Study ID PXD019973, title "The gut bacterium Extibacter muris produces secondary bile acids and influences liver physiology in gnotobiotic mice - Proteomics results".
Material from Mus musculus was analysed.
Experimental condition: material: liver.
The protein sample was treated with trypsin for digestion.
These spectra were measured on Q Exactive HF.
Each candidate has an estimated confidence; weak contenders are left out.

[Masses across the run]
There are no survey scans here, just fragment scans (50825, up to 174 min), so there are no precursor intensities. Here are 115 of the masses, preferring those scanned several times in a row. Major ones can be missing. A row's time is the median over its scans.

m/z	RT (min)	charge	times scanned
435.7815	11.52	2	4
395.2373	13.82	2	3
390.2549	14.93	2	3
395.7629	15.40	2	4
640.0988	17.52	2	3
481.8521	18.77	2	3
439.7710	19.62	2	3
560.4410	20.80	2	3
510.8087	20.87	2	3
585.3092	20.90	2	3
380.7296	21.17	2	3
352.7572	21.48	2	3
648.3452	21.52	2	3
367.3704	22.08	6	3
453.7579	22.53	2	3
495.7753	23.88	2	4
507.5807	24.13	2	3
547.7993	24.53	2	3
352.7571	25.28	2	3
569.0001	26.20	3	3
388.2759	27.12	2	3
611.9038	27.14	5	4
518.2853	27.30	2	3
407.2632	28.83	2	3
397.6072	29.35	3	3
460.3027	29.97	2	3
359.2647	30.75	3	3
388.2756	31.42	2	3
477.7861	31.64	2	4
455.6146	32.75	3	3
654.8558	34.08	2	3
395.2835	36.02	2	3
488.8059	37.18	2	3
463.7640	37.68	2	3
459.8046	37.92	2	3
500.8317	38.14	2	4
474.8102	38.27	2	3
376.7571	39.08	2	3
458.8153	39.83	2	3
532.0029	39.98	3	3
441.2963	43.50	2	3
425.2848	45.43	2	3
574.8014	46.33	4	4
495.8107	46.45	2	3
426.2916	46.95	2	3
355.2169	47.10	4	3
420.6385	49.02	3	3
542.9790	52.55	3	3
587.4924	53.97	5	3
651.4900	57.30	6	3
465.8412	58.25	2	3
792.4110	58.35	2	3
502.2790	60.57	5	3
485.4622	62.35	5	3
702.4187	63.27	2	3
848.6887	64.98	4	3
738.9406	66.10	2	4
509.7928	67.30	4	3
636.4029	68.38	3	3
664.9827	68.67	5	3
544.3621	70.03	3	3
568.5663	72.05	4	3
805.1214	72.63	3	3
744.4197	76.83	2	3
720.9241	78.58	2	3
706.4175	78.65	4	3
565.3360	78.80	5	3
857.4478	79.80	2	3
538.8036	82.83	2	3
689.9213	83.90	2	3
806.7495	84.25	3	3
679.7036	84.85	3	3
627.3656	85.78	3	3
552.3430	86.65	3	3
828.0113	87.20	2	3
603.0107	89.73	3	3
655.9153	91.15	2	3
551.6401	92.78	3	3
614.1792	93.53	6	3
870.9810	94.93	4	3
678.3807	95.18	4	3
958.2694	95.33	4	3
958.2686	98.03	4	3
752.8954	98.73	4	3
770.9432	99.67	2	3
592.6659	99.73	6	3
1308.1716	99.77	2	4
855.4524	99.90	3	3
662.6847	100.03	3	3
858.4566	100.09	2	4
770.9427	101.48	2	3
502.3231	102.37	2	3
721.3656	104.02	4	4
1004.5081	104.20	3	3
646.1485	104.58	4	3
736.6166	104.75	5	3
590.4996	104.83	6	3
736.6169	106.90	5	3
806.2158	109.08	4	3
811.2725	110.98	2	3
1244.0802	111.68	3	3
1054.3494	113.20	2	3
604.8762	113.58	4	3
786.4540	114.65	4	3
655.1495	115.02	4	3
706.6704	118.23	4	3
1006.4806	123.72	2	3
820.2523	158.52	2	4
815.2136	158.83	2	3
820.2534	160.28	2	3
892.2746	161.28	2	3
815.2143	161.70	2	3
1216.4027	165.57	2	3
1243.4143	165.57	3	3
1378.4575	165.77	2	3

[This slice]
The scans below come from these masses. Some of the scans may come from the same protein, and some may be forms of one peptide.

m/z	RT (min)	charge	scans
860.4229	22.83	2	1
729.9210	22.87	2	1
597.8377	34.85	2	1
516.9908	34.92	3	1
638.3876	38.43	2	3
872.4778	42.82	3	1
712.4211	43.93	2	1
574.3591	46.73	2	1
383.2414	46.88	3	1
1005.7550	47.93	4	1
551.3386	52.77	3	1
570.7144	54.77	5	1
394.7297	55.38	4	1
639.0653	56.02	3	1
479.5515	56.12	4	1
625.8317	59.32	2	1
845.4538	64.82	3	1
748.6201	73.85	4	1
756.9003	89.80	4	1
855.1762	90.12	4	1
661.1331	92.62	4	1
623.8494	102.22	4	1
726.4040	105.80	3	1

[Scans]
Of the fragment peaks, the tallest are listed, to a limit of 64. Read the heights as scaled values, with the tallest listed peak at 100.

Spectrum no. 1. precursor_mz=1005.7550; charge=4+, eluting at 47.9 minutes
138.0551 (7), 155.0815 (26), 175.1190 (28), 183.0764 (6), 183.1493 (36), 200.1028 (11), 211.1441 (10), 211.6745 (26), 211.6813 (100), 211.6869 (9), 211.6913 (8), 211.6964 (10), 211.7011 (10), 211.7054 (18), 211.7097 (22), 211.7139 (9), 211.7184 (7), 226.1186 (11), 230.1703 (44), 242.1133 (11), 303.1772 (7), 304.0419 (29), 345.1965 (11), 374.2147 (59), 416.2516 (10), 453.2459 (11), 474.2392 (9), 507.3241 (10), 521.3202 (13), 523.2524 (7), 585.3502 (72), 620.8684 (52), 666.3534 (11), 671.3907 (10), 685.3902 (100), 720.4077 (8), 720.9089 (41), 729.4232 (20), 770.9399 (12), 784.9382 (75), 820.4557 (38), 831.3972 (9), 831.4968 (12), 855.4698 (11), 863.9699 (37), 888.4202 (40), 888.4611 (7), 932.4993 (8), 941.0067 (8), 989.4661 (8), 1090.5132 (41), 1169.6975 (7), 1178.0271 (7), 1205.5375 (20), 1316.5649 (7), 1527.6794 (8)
Peak annotations: y1 175.1190 | y2 303.1772 | y3 374.2147 | y8 831.3972 | y9 888.4202 | y10 989.4661 | y11 1090.5132 | y12 1205.5375 | y15 1527.6794 | b1 345.1965 | b2 474.2392 | b3 831.4968 | b3²⁺ 416.2516 | b5²⁺ 521.3202 | b6 1169.6975 | b6²⁺ 585.3502 | b7²⁺ 620.8684 | b8²⁺ 685.3902 | b9²⁺ 720.9089 | b10²⁺ 784.9382 | b11²⁺ 820.4557 | b12²⁺ 863.9699 | b14²⁺ 941.0067 | y13-NH3 1316.5649 | b14-NH3²⁺ 932.4993 | internal PG 155.0815 | internal PI-CO 183.1493 | internal QA 200.1028 | internal PI 211.1441 | internal PGA 226.1186 | internal SPG 242.1133 | internal PINQ 453.2459 | intact tag 230.1703
Potential peptides:
  (tmt)-DEK(tmt)PIQAEAQASPGAPINQSGHQDTTGPGSTDAQR as its M+2 isotope (probable, 95%)
Protein: Leucine-rich repeat flightless-interacting protein 1 (Lrrfip1, Q3UZ39)

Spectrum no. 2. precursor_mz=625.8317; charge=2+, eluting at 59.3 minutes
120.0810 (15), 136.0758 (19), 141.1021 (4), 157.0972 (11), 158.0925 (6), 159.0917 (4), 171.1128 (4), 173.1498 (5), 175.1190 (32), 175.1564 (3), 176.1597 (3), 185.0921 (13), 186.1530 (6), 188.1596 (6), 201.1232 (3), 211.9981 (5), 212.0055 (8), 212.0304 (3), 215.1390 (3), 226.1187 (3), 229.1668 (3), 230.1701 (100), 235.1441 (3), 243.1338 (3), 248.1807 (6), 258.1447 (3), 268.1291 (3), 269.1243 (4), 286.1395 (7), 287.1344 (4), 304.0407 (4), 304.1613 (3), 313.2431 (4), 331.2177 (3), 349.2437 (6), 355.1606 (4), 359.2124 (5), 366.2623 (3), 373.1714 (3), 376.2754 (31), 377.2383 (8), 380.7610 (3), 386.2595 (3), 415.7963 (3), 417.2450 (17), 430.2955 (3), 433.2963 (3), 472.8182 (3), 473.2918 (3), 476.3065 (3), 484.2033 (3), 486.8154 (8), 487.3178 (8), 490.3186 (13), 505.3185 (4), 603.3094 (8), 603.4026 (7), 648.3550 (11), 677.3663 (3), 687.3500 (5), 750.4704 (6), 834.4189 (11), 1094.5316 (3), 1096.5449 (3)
Peak annotations: y1 175.1190 | y2 304.1613 | y3 417.2450 | y5 603.3094 | b1 377.2383 | b2 476.3065 | b4 648.3550 | b6 834.4189 | y1-NH3 158.0925 | y2-NH3 287.1344 | a1 349.2437 | imm(F) 120.0810 | intact tag 230.1701
Potential peptides:
  (tmt)-FVGDADLER (confident, 99%)
Protein: Catenin delta-1 (Ctnnd1, P30999)

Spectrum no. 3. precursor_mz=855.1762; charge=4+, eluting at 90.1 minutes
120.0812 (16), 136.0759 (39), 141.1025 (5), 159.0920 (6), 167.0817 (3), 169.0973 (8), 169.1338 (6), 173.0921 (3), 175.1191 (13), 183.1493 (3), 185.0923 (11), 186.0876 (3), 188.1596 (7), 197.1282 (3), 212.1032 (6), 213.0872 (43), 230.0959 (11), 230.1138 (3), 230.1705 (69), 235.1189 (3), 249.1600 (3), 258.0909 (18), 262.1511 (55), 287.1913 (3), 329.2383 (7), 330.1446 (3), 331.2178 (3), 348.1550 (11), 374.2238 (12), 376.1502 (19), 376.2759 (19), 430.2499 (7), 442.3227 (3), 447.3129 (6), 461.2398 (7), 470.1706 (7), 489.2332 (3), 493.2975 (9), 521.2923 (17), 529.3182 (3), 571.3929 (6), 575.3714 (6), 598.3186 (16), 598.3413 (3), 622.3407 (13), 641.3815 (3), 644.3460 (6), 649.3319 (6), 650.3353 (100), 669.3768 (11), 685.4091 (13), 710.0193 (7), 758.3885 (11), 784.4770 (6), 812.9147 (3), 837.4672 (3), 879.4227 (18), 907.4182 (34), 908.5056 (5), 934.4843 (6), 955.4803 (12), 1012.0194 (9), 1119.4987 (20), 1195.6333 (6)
Peak annotations: y1 175.1191 | y2 262.1511 | y8 1195.6333 | y8²⁺ 598.3186 | y15²⁺ 955.4803 | y16²⁺ 1012.0194 | b1 287.1913 | b2 374.2238 | b3 521.2923 | b4 650.3353 | b6 907.4182 | b8 1119.4987 | a3 493.2975 | a4 622.3407 | a6 879.4227 | internal TA 173.0921 | internal PD-CO 185.0923 | internal GQ 186.0876 | internal QT-H2O 212.1032 | internal PD 213.0872 | internal PC(cam)-CO 230.0959 | internal QT 230.1138 | internal PC(cam) 258.0909 | internal PDY 376.1502 | internal PC(cam)PD 470.1706 | internal PDYI 489.2332 | imm(F) 120.0812 | imm(Y) 136.0759 | intact tag 230.1705
Potential peptides:
  (tmt)-GSFEPC(cam)PDYILGQTAEIDK(tmt)VTC(cam)TDSR (probable, 90%)
Protein: Leucine-rich repeat flightless-interacting protein 1 (Lrrfip1, Q3UZ39)

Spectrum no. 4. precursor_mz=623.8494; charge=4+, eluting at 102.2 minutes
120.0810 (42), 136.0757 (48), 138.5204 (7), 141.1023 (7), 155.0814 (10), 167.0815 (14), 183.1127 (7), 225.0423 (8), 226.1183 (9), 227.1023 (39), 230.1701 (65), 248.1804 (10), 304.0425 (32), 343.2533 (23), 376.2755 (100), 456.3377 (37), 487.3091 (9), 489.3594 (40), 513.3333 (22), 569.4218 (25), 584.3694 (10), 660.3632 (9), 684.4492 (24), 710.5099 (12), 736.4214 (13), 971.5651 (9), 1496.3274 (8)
Peak annotations: y1 376.2755 | y2 489.3594 | y4 736.4214 | b1 343.2533 | b2 456.3377 | b3 569.4218 | b4 684.4492 | b7 971.5651 | y9-H2O²⁺ 660.3632 | internal EP 227.1023 | imm(Y) 136.0757 | intact tag 230.1701
Potential peptides:
  (tmt)-ILIDTGEPSVPEYISC(cam)LK(tmt) (probable, 90%)
Protein: Endoribonuclease LACTB2 (Lactb2, Q99KR3)

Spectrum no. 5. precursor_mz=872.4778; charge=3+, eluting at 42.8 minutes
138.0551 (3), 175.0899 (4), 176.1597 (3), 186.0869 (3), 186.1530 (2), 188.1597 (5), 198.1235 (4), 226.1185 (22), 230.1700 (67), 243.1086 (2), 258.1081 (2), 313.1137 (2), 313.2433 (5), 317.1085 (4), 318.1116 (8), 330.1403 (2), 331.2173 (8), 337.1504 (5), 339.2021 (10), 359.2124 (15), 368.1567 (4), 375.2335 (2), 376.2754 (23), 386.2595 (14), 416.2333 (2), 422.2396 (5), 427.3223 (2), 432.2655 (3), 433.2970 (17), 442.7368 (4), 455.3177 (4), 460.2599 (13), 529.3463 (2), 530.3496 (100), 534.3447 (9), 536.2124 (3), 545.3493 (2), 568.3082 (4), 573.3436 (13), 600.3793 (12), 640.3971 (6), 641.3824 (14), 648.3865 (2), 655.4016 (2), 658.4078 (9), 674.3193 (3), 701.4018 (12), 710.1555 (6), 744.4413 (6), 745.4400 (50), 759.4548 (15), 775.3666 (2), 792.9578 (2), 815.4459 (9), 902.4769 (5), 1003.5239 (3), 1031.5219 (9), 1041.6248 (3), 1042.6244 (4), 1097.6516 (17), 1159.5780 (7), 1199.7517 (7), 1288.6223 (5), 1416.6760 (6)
Peak annotations: y1 376.2754 | y2 433.2970 | y3 534.3447 | y4 648.3865 | y5 745.4400 | y7 1199.7517 | y7²⁺ 600.3793 | y10²⁺ 792.9578 | b1 359.2124 | b2 460.2599 | b3 573.3436 | b4 701.4018 | b5 815.4459 | b6 902.4769 | b7 1031.5219 | b8 1159.5780 | b9 1288.6223 | b10 1416.6760 | y8-H2O²⁺ 655.4016 | a1 331.2173 | a2 432.2655 | a3 545.3493 | a7 1003.5239 | internal QNS 330.1403 | intact tag 230.1700
Potential peptides:
  (tmt)-ETLQNSEQEQPK(tmt)PNTGK(tmt) (confident, 99%)
Protein: Leucine-rich repeat flightless-interacting protein 1 (Lrrfip1, Q3UZ39)

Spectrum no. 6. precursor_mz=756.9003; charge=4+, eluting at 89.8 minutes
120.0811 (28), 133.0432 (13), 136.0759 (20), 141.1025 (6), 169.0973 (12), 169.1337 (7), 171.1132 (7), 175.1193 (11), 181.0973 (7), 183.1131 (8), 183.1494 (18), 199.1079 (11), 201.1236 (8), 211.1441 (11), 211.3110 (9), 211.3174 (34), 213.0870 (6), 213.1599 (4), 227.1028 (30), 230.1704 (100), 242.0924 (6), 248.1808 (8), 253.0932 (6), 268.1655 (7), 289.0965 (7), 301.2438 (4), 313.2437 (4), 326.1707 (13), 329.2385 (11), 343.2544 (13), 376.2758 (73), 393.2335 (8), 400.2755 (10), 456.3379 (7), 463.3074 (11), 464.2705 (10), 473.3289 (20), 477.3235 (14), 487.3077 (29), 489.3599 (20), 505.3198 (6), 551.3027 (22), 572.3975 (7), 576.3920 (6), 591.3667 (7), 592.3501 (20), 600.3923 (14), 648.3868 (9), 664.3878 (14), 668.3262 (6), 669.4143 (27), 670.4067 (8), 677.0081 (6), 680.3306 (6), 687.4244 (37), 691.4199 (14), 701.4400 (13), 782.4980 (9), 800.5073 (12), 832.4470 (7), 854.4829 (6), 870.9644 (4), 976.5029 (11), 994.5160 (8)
Peak annotations: y1 376.2758 | y2 463.3074 | y3 576.3920 | y4 691.4199 | b9-NH3²⁺ 668.3262 | imm(F) 120.0811 | imm(Y) 136.0759 | intact tag 230.1704
Potential peptides:
  (tmt)-NLQHHDYNTYTFLDLNLDLSK(tmt) as its M+2 isotope (possible, 55%)
  something else (possible, 45%)
Protein: NADH:ubiquinone oxidoreductase core subunit V3 (Ndufv3, Q3U422), if the peptide is right

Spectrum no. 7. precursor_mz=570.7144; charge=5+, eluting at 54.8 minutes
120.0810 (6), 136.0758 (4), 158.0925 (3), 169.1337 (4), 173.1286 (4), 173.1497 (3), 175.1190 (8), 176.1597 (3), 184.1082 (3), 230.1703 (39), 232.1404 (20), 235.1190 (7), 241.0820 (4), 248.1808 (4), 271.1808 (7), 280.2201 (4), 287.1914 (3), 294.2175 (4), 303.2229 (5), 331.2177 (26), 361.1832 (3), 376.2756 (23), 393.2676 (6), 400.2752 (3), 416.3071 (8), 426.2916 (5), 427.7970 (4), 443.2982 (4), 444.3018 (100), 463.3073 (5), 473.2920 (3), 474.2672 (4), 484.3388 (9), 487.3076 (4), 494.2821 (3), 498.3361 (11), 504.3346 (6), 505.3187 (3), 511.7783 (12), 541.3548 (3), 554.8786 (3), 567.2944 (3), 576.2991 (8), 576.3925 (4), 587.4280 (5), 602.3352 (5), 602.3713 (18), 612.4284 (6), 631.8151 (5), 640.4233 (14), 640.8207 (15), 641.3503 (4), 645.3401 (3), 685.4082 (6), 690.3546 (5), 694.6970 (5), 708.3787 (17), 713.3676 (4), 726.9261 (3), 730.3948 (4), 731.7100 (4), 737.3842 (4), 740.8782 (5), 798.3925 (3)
Peak annotations: y1 175.1190 | y2 232.1404 | y3 361.1832 | y4 474.2672 | y6 708.3787 | y9²⁺ 511.7783 | y10²⁺ 576.2991 | y11²⁺ 640.8207 | y12²⁺ 690.3546 | y13²⁺ 740.8782 | y14²⁺ 798.3925 | y16³⁺ 694.6970 | y17³⁺ 737.3842 | b1 331.2177 | b2 444.3018 | b3 541.3548 | b4 640.4233 | b8²⁺ 685.4082 | y1-NH3 158.0925 | y10-H2O²⁺ 567.2944 | y11-H2O²⁺ 631.8151 | b2-H2O 426.2916 | b9-H2O²⁺ 726.9261 | a1 303.2229 | a2 416.3071 | a4 612.4284 | internal PH 235.1190 | internal K(tmt)D 473.2920 | internal EK(tmt) 487.3076 | internal EK(tmt)D 602.3352 | internal QEK(tmt)D 730.3948 | intact tag 230.1703
Potential peptides:
  (tmt)-TLPVQEK(tmt)DTVEESARPHLEGR (confident, 99%)
Protein: NADH:ubiquinone oxidoreductase core subunit V3 (Ndufv3, Q3U422)

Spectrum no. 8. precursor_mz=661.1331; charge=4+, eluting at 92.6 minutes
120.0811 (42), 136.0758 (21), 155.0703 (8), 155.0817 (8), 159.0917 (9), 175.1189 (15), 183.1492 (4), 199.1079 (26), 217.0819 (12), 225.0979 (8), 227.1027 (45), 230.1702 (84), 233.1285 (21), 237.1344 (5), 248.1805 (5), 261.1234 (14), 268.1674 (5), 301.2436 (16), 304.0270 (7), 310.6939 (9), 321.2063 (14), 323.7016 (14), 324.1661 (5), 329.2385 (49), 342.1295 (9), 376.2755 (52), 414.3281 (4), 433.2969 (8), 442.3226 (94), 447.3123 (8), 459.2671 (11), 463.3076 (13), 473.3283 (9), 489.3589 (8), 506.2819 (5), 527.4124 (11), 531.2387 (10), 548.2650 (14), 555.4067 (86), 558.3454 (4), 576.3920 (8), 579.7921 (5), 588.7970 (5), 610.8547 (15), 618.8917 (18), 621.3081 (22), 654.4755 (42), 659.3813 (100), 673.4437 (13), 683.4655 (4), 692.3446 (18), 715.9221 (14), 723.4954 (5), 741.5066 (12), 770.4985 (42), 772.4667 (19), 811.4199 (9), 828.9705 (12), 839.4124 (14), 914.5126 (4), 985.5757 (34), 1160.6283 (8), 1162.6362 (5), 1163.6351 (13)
Peak annotations: y1 376.2755 | y2 463.3076 | y3 576.3920 | y4 673.4437 | y5 770.4985 | y8²⁺ 610.8547 | y9²⁺ 659.3813 | y10²⁺ 715.9221 | y12²⁺ 828.9705 | b1 329.2385 | b2 442.3226 | b3 555.4067 | b4 654.4755 | b5 741.5066 | b7 985.5757 | b5-H2O 723.4954 | a1 301.2436 | a2 414.3281 | a3 527.4124 | internal PE-CO 199.1079 | internal SE 217.0819 | internal PE 227.1027 | internal PY-CO 233.1285 | internal PY 261.1234 | internal EDP 342.1295 | internal PYMR 548.2650 | imm(Y) 136.0758 | intact tag 230.1702
Potential peptides:
  (tmt)-VLIVSEDPELPYMRPPLSK(tmt) (confident, 99%)
Protein: Apoptosis-inducing factor 1, mitochondrial (Aifm1, Q9Z0X1)

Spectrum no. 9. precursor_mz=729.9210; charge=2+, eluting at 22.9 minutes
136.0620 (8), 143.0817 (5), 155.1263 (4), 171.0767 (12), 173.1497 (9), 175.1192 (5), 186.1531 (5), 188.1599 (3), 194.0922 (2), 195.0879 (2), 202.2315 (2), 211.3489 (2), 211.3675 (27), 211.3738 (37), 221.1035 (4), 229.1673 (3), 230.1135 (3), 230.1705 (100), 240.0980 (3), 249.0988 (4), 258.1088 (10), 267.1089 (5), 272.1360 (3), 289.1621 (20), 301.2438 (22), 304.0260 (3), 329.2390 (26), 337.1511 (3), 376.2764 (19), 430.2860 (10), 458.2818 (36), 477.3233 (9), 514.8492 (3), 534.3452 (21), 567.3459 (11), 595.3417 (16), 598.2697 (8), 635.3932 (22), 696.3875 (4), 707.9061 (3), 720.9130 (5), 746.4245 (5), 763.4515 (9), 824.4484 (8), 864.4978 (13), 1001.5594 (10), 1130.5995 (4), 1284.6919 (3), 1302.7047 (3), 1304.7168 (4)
Peak annotations: y1 376.2764 | y2 477.3233 | y3 534.3452 | y4 635.3932 | y5 763.4515 | y6 864.4978 | y7 1001.5594 | y8 1130.5995 | b1 329.2390 | b2 458.2818 | b3 595.3417 | b4 696.3875 | b5 824.4484 | y5-NH3 746.4245 | a1 301.2438 | a2 430.2860 | a3 567.3459 | parent-H2O²⁺ 720.9130 | internal TQ 230.1135 | internal EH-H2O 249.0988 | internal EH 267.1089 | intact tag 230.1705
Potential peptides:
  (tmt)-VEHTQTGTK(tmt) (confident, 99%)
Protein: Glycogen phosphorylase, liver form (Pygl, Q9ET01)

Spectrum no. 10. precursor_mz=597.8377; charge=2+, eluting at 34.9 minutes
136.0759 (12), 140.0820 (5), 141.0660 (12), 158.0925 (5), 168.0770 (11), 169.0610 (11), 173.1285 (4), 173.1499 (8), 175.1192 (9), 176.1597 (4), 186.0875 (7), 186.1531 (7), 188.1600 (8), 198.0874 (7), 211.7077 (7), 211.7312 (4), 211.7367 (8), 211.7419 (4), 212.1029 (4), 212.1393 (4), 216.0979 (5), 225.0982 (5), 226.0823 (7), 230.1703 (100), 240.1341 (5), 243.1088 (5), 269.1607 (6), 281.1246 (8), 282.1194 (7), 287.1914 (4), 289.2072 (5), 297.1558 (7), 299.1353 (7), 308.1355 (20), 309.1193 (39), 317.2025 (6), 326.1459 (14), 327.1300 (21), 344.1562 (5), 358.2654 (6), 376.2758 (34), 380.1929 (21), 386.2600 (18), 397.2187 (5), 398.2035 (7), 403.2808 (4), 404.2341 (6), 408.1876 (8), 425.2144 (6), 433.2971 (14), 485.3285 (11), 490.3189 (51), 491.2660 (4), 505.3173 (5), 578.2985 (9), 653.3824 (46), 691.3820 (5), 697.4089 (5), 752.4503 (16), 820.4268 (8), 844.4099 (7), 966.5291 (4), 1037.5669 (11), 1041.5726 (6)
Peak annotations: y1 376.2758 | y2 433.2971 | y3 490.3189 | y4 653.3824 | y5 752.4503 | b2 186.0875 | b3 243.1088 | b4 344.1562 | y1-H2O 358.2654 | b2-H2O 168.0770 | b2-NH3 169.0610 | b3-H2O 225.0982 | b3-NH3 226.0823 | b4-H2O 326.1459 | b4-NH3 327.1300 | b5-H2O 425.2144 | a2 158.0925 | internal GGT-H2O 198.0874 | internal GGT 216.0979 | imm(Y) 136.0759 | intact tag 230.1703
Potential peptides:
  QGGTVVYGGK(tmt) (confident, 99%)
Protein: Alpha-aminoadipic semialdehyde dehydrogenase (Aldh7a1, Q9DBF1)

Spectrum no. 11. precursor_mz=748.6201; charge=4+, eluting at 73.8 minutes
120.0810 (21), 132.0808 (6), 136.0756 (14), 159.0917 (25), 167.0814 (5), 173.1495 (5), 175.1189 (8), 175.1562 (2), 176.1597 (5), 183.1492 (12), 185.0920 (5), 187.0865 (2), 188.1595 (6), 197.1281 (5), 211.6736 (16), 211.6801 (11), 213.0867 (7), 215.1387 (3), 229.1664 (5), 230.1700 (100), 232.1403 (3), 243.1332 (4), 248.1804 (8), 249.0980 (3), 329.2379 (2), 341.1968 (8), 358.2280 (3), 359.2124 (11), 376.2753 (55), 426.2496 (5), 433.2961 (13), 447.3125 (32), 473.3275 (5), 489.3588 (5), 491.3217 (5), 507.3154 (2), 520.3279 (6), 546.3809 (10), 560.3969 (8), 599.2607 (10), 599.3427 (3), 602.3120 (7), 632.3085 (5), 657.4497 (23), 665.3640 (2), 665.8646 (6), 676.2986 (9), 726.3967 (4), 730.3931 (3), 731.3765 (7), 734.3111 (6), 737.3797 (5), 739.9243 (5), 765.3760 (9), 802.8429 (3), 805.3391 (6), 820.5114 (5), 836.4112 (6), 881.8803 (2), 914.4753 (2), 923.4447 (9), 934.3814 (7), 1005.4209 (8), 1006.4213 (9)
Peak annotations: y1 376.2753 | y2 433.2961 | y3 546.3809 | y10²⁺ 599.3427 | b4 676.2986 | b5 805.3391 | b6 934.3814 | b7 1005.4209 | imm(W) 159.0917 | intact tag 230.1700 | b7 13C 1006.4213
Potential peptides:
  (tmt)-DSEDEEAWIQETEPSAASTHLGK(tmt) as its M+3 isotope (probable, 90%)
Protein: Spectrin alpha chain, erythrocytic 1 (Spta1, P08032)

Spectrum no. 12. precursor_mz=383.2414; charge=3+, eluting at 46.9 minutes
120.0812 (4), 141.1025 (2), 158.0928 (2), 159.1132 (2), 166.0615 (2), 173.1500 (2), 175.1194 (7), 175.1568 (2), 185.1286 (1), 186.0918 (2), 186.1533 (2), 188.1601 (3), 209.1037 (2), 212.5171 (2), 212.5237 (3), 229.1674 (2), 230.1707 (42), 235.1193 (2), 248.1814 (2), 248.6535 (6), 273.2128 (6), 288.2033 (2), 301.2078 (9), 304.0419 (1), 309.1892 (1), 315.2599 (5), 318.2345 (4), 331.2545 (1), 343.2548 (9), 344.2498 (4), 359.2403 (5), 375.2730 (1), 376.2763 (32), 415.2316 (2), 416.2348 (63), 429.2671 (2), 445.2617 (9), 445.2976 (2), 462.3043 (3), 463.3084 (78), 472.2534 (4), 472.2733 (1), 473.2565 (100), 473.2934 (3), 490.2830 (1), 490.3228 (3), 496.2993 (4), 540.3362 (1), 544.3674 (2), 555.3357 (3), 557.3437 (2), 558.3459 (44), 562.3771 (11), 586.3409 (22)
Peak annotations: y1 376.2763 | y2 463.3084 | y3 562.3771 | b1 301.2078 | b2 416.2348 | b3 473.2565 | b4 586.3409 | y2-H2O 445.2976 | y3-H2O 544.3674 | a1 273.2128 | a3 445.2617 | a4 558.3459 | intact tag 230.1707
Potential peptides:
  (tmt)-ADGIVSK(tmt) (confident, 99%)
Protein: Small ribosomal subunit protein eS21 (Rps21, Q9CQR2)

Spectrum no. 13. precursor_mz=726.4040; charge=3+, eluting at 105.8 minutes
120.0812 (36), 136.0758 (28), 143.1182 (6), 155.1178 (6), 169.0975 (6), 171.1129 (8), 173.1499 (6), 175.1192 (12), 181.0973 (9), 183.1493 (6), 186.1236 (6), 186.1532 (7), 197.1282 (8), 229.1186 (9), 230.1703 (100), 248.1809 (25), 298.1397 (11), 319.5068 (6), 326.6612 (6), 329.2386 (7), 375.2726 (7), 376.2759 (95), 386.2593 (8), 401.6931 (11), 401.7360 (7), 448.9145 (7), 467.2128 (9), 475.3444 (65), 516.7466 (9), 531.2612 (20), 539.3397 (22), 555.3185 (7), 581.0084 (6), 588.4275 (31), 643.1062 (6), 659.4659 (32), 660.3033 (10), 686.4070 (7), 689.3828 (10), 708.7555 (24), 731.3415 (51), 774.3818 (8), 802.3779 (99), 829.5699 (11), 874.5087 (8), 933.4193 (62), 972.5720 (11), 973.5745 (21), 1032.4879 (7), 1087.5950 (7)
Peak annotations: y1 376.2759 | y2 475.3444 | y3 588.4275 | y4 659.4659 | y6 829.5699 | b3 531.2612 | b4 660.3033 | b5 731.3415 | b6 802.3779 | b7 933.4193 | b8 1032.4879 | a6 774.3818 | internal GL-CO 143.1182 | internal GL 171.1129 | internal VE 229.1186 | intact tag 230.1703
Potential peptides:
  (tmt)-GEDEAAMVESVGLALVK(tmt) as its M+1 isotope (confident, 99%)
Protein: Bifunctional UDP-N-acetylglucosamine 2-epimerase/N-acetylmannosamine kinase (Gne, Q91WG8)

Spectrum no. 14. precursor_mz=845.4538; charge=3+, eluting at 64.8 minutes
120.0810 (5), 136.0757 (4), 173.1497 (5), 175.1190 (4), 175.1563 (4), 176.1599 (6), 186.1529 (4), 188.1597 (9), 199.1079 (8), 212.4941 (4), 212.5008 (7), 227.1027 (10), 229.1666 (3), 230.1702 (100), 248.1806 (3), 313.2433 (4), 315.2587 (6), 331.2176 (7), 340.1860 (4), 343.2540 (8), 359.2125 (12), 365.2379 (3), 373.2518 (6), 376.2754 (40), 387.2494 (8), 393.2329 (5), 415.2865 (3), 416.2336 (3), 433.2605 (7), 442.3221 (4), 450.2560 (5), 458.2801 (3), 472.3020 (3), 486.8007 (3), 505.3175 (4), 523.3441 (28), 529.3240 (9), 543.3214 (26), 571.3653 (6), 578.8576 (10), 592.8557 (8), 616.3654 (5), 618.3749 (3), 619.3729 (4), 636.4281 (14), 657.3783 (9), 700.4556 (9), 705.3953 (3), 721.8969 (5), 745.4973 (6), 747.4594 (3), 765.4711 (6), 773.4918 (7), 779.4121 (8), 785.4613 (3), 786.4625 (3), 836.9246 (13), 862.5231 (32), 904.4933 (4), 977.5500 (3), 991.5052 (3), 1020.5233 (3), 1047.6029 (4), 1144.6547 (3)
Peak annotations: y1 376.2754 | y2 523.3441 | y3 636.4281 | y4 765.4711 | y5 862.5231 | y6 977.5500 | b1 359.2125 | b2 416.2336 | b3 773.4918 | b3²⁺ 387.2494 | b6²⁺ 543.3214 | b7²⁺ 592.8557 | b8²⁺ 657.3783 | b9²⁺ 721.8969 | b10²⁺ 779.4121 | b11²⁺ 836.9246 | y4-H2O 747.4594 | a1 331.2176 | a3 745.4973 | internal PT 199.1079 | internal PE 227.1027 | internal PEL 340.1860 | internal GK(tmt) 415.2865 | imm(F) 120.0810 | intact tag 230.1702
Potential peptides:
  (tmt)-EGK(tmt)PTNVEEDDPELFK(tmt) (probable, 90%)
Protein: DnaJ homolog subfamily C member 8 (Dnajc8, Q6NZB0)

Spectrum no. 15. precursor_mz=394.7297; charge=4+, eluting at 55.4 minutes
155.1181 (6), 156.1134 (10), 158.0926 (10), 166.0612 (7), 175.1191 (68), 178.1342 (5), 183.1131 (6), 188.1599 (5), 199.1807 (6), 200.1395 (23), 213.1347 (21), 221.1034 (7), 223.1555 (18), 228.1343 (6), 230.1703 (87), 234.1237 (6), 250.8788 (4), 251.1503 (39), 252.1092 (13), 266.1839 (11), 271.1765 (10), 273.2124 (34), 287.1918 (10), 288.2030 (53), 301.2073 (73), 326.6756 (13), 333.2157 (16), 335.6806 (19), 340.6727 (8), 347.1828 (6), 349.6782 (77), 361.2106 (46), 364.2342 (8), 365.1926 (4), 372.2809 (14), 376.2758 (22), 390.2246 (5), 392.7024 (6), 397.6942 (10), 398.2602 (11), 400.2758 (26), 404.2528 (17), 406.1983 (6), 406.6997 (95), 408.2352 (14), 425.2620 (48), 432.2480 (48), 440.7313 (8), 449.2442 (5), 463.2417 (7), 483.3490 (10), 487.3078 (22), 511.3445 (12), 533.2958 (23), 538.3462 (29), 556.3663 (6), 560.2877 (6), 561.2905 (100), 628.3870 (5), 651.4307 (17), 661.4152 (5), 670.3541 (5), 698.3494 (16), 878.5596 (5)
Peak annotations: y1 175.1191 | y2 288.2030 | y3 425.2620 | y3²⁺ 213.1347 | y4 538.3462 | y5 651.4307 | y7 878.5596 | b1 361.2106 | b2 432.2480 | b3 561.2905 | b4 698.3494 | b4²⁺ 349.6782 | b5²⁺ 406.6997 | b6²⁺ 463.2417 | y1-NH3 158.0926 | y2-NH3 271.1765 | y3-NH3 408.2352 | b4-H2O²⁺ 340.6727 | b5-H2O²⁺ 397.6942 | a1 333.2157 | a2 404.2528 | a3 533.2958 | a4 670.3541 | parent-H2O⁴⁺ 390.2246 | internal NL-CO 200.1395 | internal LH-CO 223.1555 | internal NL 228.1343 | internal LH 251.1503 | internal HN 252.1092 | internal LLH 364.2342 | internal HNL 365.1926 | intact tag 230.1703
Potential peptides:
  (tmt)-MAEHNLLLHLR (confident, 99%)
Protein: Endoribonuclease LACTB2 (Lactb2, Q99KR3)

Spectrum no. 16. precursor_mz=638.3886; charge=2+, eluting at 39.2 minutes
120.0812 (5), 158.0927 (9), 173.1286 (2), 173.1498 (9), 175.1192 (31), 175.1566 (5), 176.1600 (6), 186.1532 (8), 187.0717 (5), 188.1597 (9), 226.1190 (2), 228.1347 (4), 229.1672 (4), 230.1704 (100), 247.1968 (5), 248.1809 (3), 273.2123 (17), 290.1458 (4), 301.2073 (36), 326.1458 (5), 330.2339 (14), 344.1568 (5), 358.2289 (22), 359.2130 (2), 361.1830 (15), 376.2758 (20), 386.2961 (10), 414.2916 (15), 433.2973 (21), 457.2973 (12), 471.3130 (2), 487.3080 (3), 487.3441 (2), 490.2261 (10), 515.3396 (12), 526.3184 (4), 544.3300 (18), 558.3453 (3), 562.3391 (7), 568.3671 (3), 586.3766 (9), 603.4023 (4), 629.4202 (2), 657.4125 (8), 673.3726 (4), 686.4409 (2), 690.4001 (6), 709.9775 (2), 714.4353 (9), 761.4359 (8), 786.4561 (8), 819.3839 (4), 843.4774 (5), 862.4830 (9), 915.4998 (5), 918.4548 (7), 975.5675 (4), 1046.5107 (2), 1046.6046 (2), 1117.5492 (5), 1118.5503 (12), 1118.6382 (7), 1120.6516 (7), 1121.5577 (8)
Peak annotations: y1 376.2758 | y2 433.2973 | y3 562.3391 | y4 690.4001 | y5 761.4359 | y6 862.4830 | y7 975.5675 | b1 301.2073 | b2 414.2916 | b3 515.3396 | b4 586.3766 | b5 714.4353 | b6 843.4774 | y3-H2O 544.3300 | y4-NH3 673.3726 | b4-H2O 568.3671 | a1 273.2123 | a2 386.2961 | a3 487.3441 | a5 686.4409 | intact tag 230.1704
Potential peptides:
  (tmt)-AITAQEGK(tmt) (confident, 99%)
Protein: Spectrin alpha chain, erythrocytic 1 (Spta1, P08032)
Another precursor seems to contribute: (tmt)-QVSIEEGER [z=2] - y1 175.1192 | y3 361.1830 | b2 457.2973 | y4 490.2261 | b4 657.4125 | b5 786.4561 | y7 819.3839 | b6 915.4998 | y8 918.4548

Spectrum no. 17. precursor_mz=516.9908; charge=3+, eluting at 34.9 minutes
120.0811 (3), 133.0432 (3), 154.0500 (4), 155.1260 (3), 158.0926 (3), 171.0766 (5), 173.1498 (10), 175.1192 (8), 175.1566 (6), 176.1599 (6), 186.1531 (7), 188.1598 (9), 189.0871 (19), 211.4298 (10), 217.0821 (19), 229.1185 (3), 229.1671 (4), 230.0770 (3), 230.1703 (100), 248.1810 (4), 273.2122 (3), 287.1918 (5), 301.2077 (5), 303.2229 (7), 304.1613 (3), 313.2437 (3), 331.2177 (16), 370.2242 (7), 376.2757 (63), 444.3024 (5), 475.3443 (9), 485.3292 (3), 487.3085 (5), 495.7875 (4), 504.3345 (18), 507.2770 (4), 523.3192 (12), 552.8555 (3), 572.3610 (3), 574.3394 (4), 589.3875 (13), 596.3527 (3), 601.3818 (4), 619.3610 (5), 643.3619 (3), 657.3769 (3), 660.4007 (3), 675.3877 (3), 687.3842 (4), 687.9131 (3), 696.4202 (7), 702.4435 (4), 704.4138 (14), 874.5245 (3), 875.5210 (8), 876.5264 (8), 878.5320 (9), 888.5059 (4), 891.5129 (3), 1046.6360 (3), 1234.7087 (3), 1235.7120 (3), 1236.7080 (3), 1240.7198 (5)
Peak annotations: y1 376.2757 | y2 504.3345 | y3 619.3610 | b1 331.2177 | b2 444.3024 | b5²⁺ 523.3192 | y2-NH3 487.3085 | a1 303.2229 | intact tag 230.1703
Potential peptides:
  (tmt)-TIK(tmt)EDQK(tmt) (probable, 95%)
Protein: Apoptosis-inducing factor 1, mitochondrial (Aifm1, Q9Z0X1)

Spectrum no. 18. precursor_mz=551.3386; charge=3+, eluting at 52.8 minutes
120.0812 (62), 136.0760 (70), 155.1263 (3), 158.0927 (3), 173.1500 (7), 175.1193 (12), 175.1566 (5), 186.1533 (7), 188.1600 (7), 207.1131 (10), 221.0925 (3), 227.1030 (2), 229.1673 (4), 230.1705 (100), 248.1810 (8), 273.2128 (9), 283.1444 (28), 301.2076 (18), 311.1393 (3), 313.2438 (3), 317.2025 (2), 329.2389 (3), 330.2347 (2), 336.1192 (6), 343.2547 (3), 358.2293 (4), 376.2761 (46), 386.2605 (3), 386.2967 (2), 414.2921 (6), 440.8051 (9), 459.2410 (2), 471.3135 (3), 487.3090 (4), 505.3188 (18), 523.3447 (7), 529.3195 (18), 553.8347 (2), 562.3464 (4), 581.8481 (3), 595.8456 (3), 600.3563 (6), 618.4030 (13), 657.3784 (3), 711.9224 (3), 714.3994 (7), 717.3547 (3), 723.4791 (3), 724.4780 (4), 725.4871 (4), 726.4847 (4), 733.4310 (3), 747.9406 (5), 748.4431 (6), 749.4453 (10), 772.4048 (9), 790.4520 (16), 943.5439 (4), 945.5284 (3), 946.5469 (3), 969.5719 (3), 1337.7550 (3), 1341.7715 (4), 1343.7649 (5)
Peak annotations: y1 376.2761 | y2 523.3447 | y3²⁺ 440.8051 | y5²⁺ 562.3464 | b1 301.2076 | b2 414.2921 | b3 529.3195 | b4 657.3784 | b5 772.4048 | y5-NH3²⁺ 553.8347 | a1 273.2128 | a2 386.2967 | imm(F) 120.0812 | intact tag 230.1705
Potential peptides:
  (tmt)-AIDQDK(tmt)FK(tmt) (confident, 99%)
Protein: Glycine N-acyltransferase (Glyat, Q91XE0)

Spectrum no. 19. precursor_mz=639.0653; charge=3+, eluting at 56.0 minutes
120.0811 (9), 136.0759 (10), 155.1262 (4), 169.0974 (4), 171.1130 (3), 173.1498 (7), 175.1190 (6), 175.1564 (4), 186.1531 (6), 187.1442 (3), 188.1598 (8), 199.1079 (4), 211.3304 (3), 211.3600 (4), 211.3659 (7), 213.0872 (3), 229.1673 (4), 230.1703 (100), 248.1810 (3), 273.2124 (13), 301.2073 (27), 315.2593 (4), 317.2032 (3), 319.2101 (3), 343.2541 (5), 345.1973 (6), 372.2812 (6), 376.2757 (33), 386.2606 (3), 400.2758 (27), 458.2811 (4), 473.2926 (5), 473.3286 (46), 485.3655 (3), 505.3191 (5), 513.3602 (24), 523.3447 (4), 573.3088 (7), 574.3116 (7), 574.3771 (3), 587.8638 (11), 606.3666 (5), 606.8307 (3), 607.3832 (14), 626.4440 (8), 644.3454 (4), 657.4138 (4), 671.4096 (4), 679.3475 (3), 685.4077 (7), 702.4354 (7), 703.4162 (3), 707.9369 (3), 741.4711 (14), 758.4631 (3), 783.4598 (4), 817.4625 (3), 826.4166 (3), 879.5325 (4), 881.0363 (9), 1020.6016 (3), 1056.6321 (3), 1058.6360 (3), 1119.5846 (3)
Peak annotations: y1 376.2757 | y2 473.3286 | y3 574.3771 | y4 702.4354 | y5 817.4625 | y6²⁺ 587.8638 | y9²⁺ 758.4631 | b1 301.2073 | b2 400.2758 | b3 513.3602 | b4 626.4440 | b5 741.4711 | b7²⁺ 607.3832 | b8²⁺ 671.4096 | y4-NH3 685.4077 | a1 273.2124 | a2 372.2812 | a3 485.3655 | internal TP-CO 171.1130 | internal TP 199.1079 | internal DK(tmt) 473.2926 | intact tag 230.1703
Potential peptides:
  (tmt)-AVLIDK(tmt)DQTPK(tmt) (confident, 99%)
Protein: 3-hydroxyisobutyryl-CoA hydrolase, mitochondrial (Hibch, Q8QZS1)

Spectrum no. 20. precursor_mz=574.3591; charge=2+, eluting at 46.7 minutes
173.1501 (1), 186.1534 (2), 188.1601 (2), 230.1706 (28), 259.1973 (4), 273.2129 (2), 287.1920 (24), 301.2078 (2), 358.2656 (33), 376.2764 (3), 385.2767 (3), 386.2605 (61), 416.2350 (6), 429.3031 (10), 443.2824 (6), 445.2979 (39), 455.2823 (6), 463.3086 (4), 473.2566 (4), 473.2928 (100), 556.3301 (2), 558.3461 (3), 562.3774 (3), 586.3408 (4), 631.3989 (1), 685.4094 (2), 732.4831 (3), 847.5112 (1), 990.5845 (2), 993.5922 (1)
The same neutral mass as scan 12, in a different charge state and at about the same time. Shared peaks include that scan's b1, b2, b3, b4, y1, y2 and y3.
Peak annotations: y1 376.2764 | y2 463.3086 | y3 562.3774 | y5 732.4831 | y6 847.5112 | b1 301.2078 | b2 416.2350 | b3 473.2566 | b4 586.3408 | b5 685.4094 | y1-H2O 358.2656 | y2-H2O 445.2979 | a1 273.2129 | a4 558.3461 | intact tag 230.1706
Potential peptides:
  (tmt)-ADGIVSK(tmt) (confident, 99%)
Protein: Small ribosomal subunit protein eS21 (Rps21, Q9CQR2)

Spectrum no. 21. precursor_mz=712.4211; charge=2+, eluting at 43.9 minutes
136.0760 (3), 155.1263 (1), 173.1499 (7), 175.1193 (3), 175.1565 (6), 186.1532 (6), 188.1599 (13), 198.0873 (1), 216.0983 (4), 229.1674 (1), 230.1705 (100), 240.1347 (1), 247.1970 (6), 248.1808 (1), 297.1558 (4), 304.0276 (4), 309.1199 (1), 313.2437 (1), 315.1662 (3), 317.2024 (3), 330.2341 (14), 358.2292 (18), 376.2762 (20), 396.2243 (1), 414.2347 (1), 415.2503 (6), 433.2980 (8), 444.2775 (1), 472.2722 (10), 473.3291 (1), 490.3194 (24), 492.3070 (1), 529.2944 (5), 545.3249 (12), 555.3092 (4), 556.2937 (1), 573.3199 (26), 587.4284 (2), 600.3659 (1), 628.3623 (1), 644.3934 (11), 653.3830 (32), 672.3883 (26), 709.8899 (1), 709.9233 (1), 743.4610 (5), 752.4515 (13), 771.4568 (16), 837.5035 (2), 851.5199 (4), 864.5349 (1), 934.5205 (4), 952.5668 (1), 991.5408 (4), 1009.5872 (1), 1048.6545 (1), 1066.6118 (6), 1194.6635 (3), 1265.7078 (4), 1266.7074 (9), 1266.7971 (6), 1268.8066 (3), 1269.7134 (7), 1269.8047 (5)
Against scan 10, this peptide measures about 229.17 Da heavier. The peaks in common include scan 10's y1, y2, y3, y4 and y5. Shifted by that mass: that scan's b2 to 415.2503, b3 to 472.2722, b4 to 573.3199.
Peak annotations: y1 376.2762 | y2 433.2980 | y3 490.3194 | y4 653.3830 | y5 752.4515 | y6 851.5199 | y7 952.5668 | y8 1009.5872 | y9 1066.6118 | b1 358.2292 | b2 415.2503 | b3 472.2722 | b4 573.3199 | b5 672.3883 | b6 771.4568 | b7 934.5205 | b8 991.5408 | b4-H2O 555.3092 | b4-NH3 556.2937 | a1 330.2341 | a3 444.2775 | a4 545.3249 | a5 644.3934 | a6 743.4610 | internal GGT-H2O 198.0873 | internal GGT 216.0983 | internal GGTV 315.1662 | imm(Y) 136.0760 | intact tag 230.1705
Potential peptides:
  (tmt)-QGGTVVYGGK(tmt) (confident, 99%)
Protein: Alpha-aminoadipic semialdehyde dehydrogenase (Aldh7a1, Q9DBF1)

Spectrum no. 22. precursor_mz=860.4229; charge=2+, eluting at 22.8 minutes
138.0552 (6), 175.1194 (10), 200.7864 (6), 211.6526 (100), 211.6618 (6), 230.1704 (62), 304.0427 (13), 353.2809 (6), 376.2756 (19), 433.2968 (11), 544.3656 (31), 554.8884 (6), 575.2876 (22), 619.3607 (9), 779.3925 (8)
Peak annotations: y1 376.2756 | y2 433.2968 | y4 619.3607 | y5 779.3925 | b3 575.2876 | intact tag 230.1704
Potential peptides:
  (tmt)-TEDTQHC(cam)GEGK(tmt) (confident, 99%)
Protein: Sodium-coupled neutral amino acid transporter 3 (Slc38a3, Q9DCP2)

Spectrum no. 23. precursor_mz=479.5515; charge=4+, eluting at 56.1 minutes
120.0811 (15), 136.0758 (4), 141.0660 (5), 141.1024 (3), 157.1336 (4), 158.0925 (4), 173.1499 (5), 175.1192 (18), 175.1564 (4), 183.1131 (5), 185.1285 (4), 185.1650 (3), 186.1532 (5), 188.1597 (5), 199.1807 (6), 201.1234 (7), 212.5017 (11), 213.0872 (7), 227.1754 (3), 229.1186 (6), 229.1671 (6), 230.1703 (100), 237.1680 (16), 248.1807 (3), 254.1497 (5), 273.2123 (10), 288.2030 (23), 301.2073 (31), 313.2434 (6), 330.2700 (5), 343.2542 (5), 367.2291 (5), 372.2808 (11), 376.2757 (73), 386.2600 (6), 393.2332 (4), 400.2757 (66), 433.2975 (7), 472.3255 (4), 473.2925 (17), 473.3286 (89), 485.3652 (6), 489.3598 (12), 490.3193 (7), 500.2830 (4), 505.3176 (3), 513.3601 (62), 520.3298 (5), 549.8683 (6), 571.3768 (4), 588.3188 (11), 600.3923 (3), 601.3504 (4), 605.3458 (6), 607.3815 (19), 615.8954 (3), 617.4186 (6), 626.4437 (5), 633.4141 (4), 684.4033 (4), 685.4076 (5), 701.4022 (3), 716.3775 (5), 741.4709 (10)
The same neutral mass as scan 19, at another charge and at about the same time. The peaks in common include scan 19's b1, b2, b3, b4, b5, b7²⁺, y1 and y2.
Peak annotations: y1 376.2757 | y2 473.3286 | y2²⁺ 237.1680 | b1 301.2073 | b2 400.2757 | b3 513.3601 | b4 626.4437 | b5 741.4709 | b6²⁺ 549.8683 | b7²⁺ 607.3815 | y4-NH3 685.4076 | a1 273.2123 | a2 372.2808 | a3 485.3652 | internal LI-CO 199.1807 | internal ID-CO 201.1234 | internal LI 227.1754 | internal ID 229.1186 | internal DK(tmt) 473.2925 | internal DK(tmt)D 588.3188 | internal K(tmt)DQ 601.3504 | internal IDK(tmt)D 701.4022 | internal DK(tmt)DQ 716.3775 | intact tag 230.1703
Potential peptides:
  (tmt)-AVLIDK(tmt)DQTPK(tmt) (confident, 99%)
Protein: 3-hydroxyisobutyryl-CoA hydrolase, mitochondrial (Hibch, Q8QZS1)

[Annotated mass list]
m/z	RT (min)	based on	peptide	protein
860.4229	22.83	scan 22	(tmt)-TEDTQHC(cam)GEGK(tmt)	Slc38a3
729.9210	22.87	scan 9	(tmt)-VEHTQTGTK(tmt)	Pygl
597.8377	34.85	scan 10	QGGTVVYGGK(tmt)	Aldh7a1
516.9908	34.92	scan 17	(tmt)-TIK(tmt)EDQK(tmt)	Aifm1
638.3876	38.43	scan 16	(tmt)-AITAQEGK(tmt)	Spta1
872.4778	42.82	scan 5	(tmt)-ETLQNSEQEQPK(tmt)PNTGK(tmt)	Lrrfip1
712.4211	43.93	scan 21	(tmt)-QGGTVVYGGK(tmt)	Aldh7a1
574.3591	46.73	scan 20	(tmt)-ADGIVSK(tmt)	Rps21
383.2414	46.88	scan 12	(tmt)-ADGIVSK(tmt)	Rps21
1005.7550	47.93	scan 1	(tmt)-DEK(tmt)PIQAEAQASPGAPINQSGHQDTTGPGSTDAQR as its M+2 isotope	Lrrfip1
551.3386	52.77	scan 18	(tmt)-AIDQDK(tmt)FK(tmt)	Glyat
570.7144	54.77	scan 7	(tmt)-TLPVQEK(tmt)DTVEESARPHLEGR	Ndufv3
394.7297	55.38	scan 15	(tmt)-MAEHNLLLHLR	Lactb2
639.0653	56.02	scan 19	(tmt)-AVLIDK(tmt)DQTPK(tmt)	Hibch
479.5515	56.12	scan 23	(tmt)-AVLIDK(tmt)DQTPK(tmt)	Hibch
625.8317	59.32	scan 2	(tmt)-FVGDADLER	Ctnnd1
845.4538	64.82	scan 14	(tmt)-EGK(tmt)PTNVEEDDPELFK(tmt)	Dnajc8
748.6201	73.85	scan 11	(tmt)-DSEDEEAWIQETEPSAASTHLGK(tmt) as its M+3 isotope	Spta1
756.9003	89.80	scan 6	(tmt)-NLQHHDYNTYTFLDLNLDLSK(tmt) as its M+2 isotope (uncertain)	Ndufv3, if the peptide is right
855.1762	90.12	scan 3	(tmt)-GSFEPC(cam)PDYILGQTAEIDK(tmt)VTC(cam)TDSR	Lrrfip1
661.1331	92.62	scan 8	(tmt)-VLIVSEDPELPYMRPPLSK(tmt)	Aifm1
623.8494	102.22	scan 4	(tmt)-ILIDTGEPSVPEYISC(cam)LK(tmt)	Lactb2
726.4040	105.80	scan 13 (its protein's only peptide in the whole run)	(tmt)-GEDEAAMVESVGLALVK(tmt) as its M+1 isotope	Gne (rests on one peptide)

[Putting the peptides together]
- Scans 1, 3 and 5: 3 peptides of Leucine-rich repeat flightless-interacting protein 1 (Lrrfip1, Q3UZ39). These scans cover residues 260-276, 376-401 and 490-524 of its 729 residues.
- Scans 4 and 15: 2 peptides of Endoribonuclease LACTB2 (Lactb2, Q99KR3). These scans cover residues 43-60 and 256-266 of its 288 residues.
- Scans 8 and 17: 2 peptides of Apoptosis-inducing factor 1, mitochondrial (Aifm1, Q9Z0X1). These scans cover residues 86-92 and 158-176 of its 612 residues.
- Scans 11 and 16: 2 peptides of Spectrin alpha chain, erythrocytic 1 (Spta1, P08032). These scans cover residues 799-821 and 1440-1447 of its 2415 residues.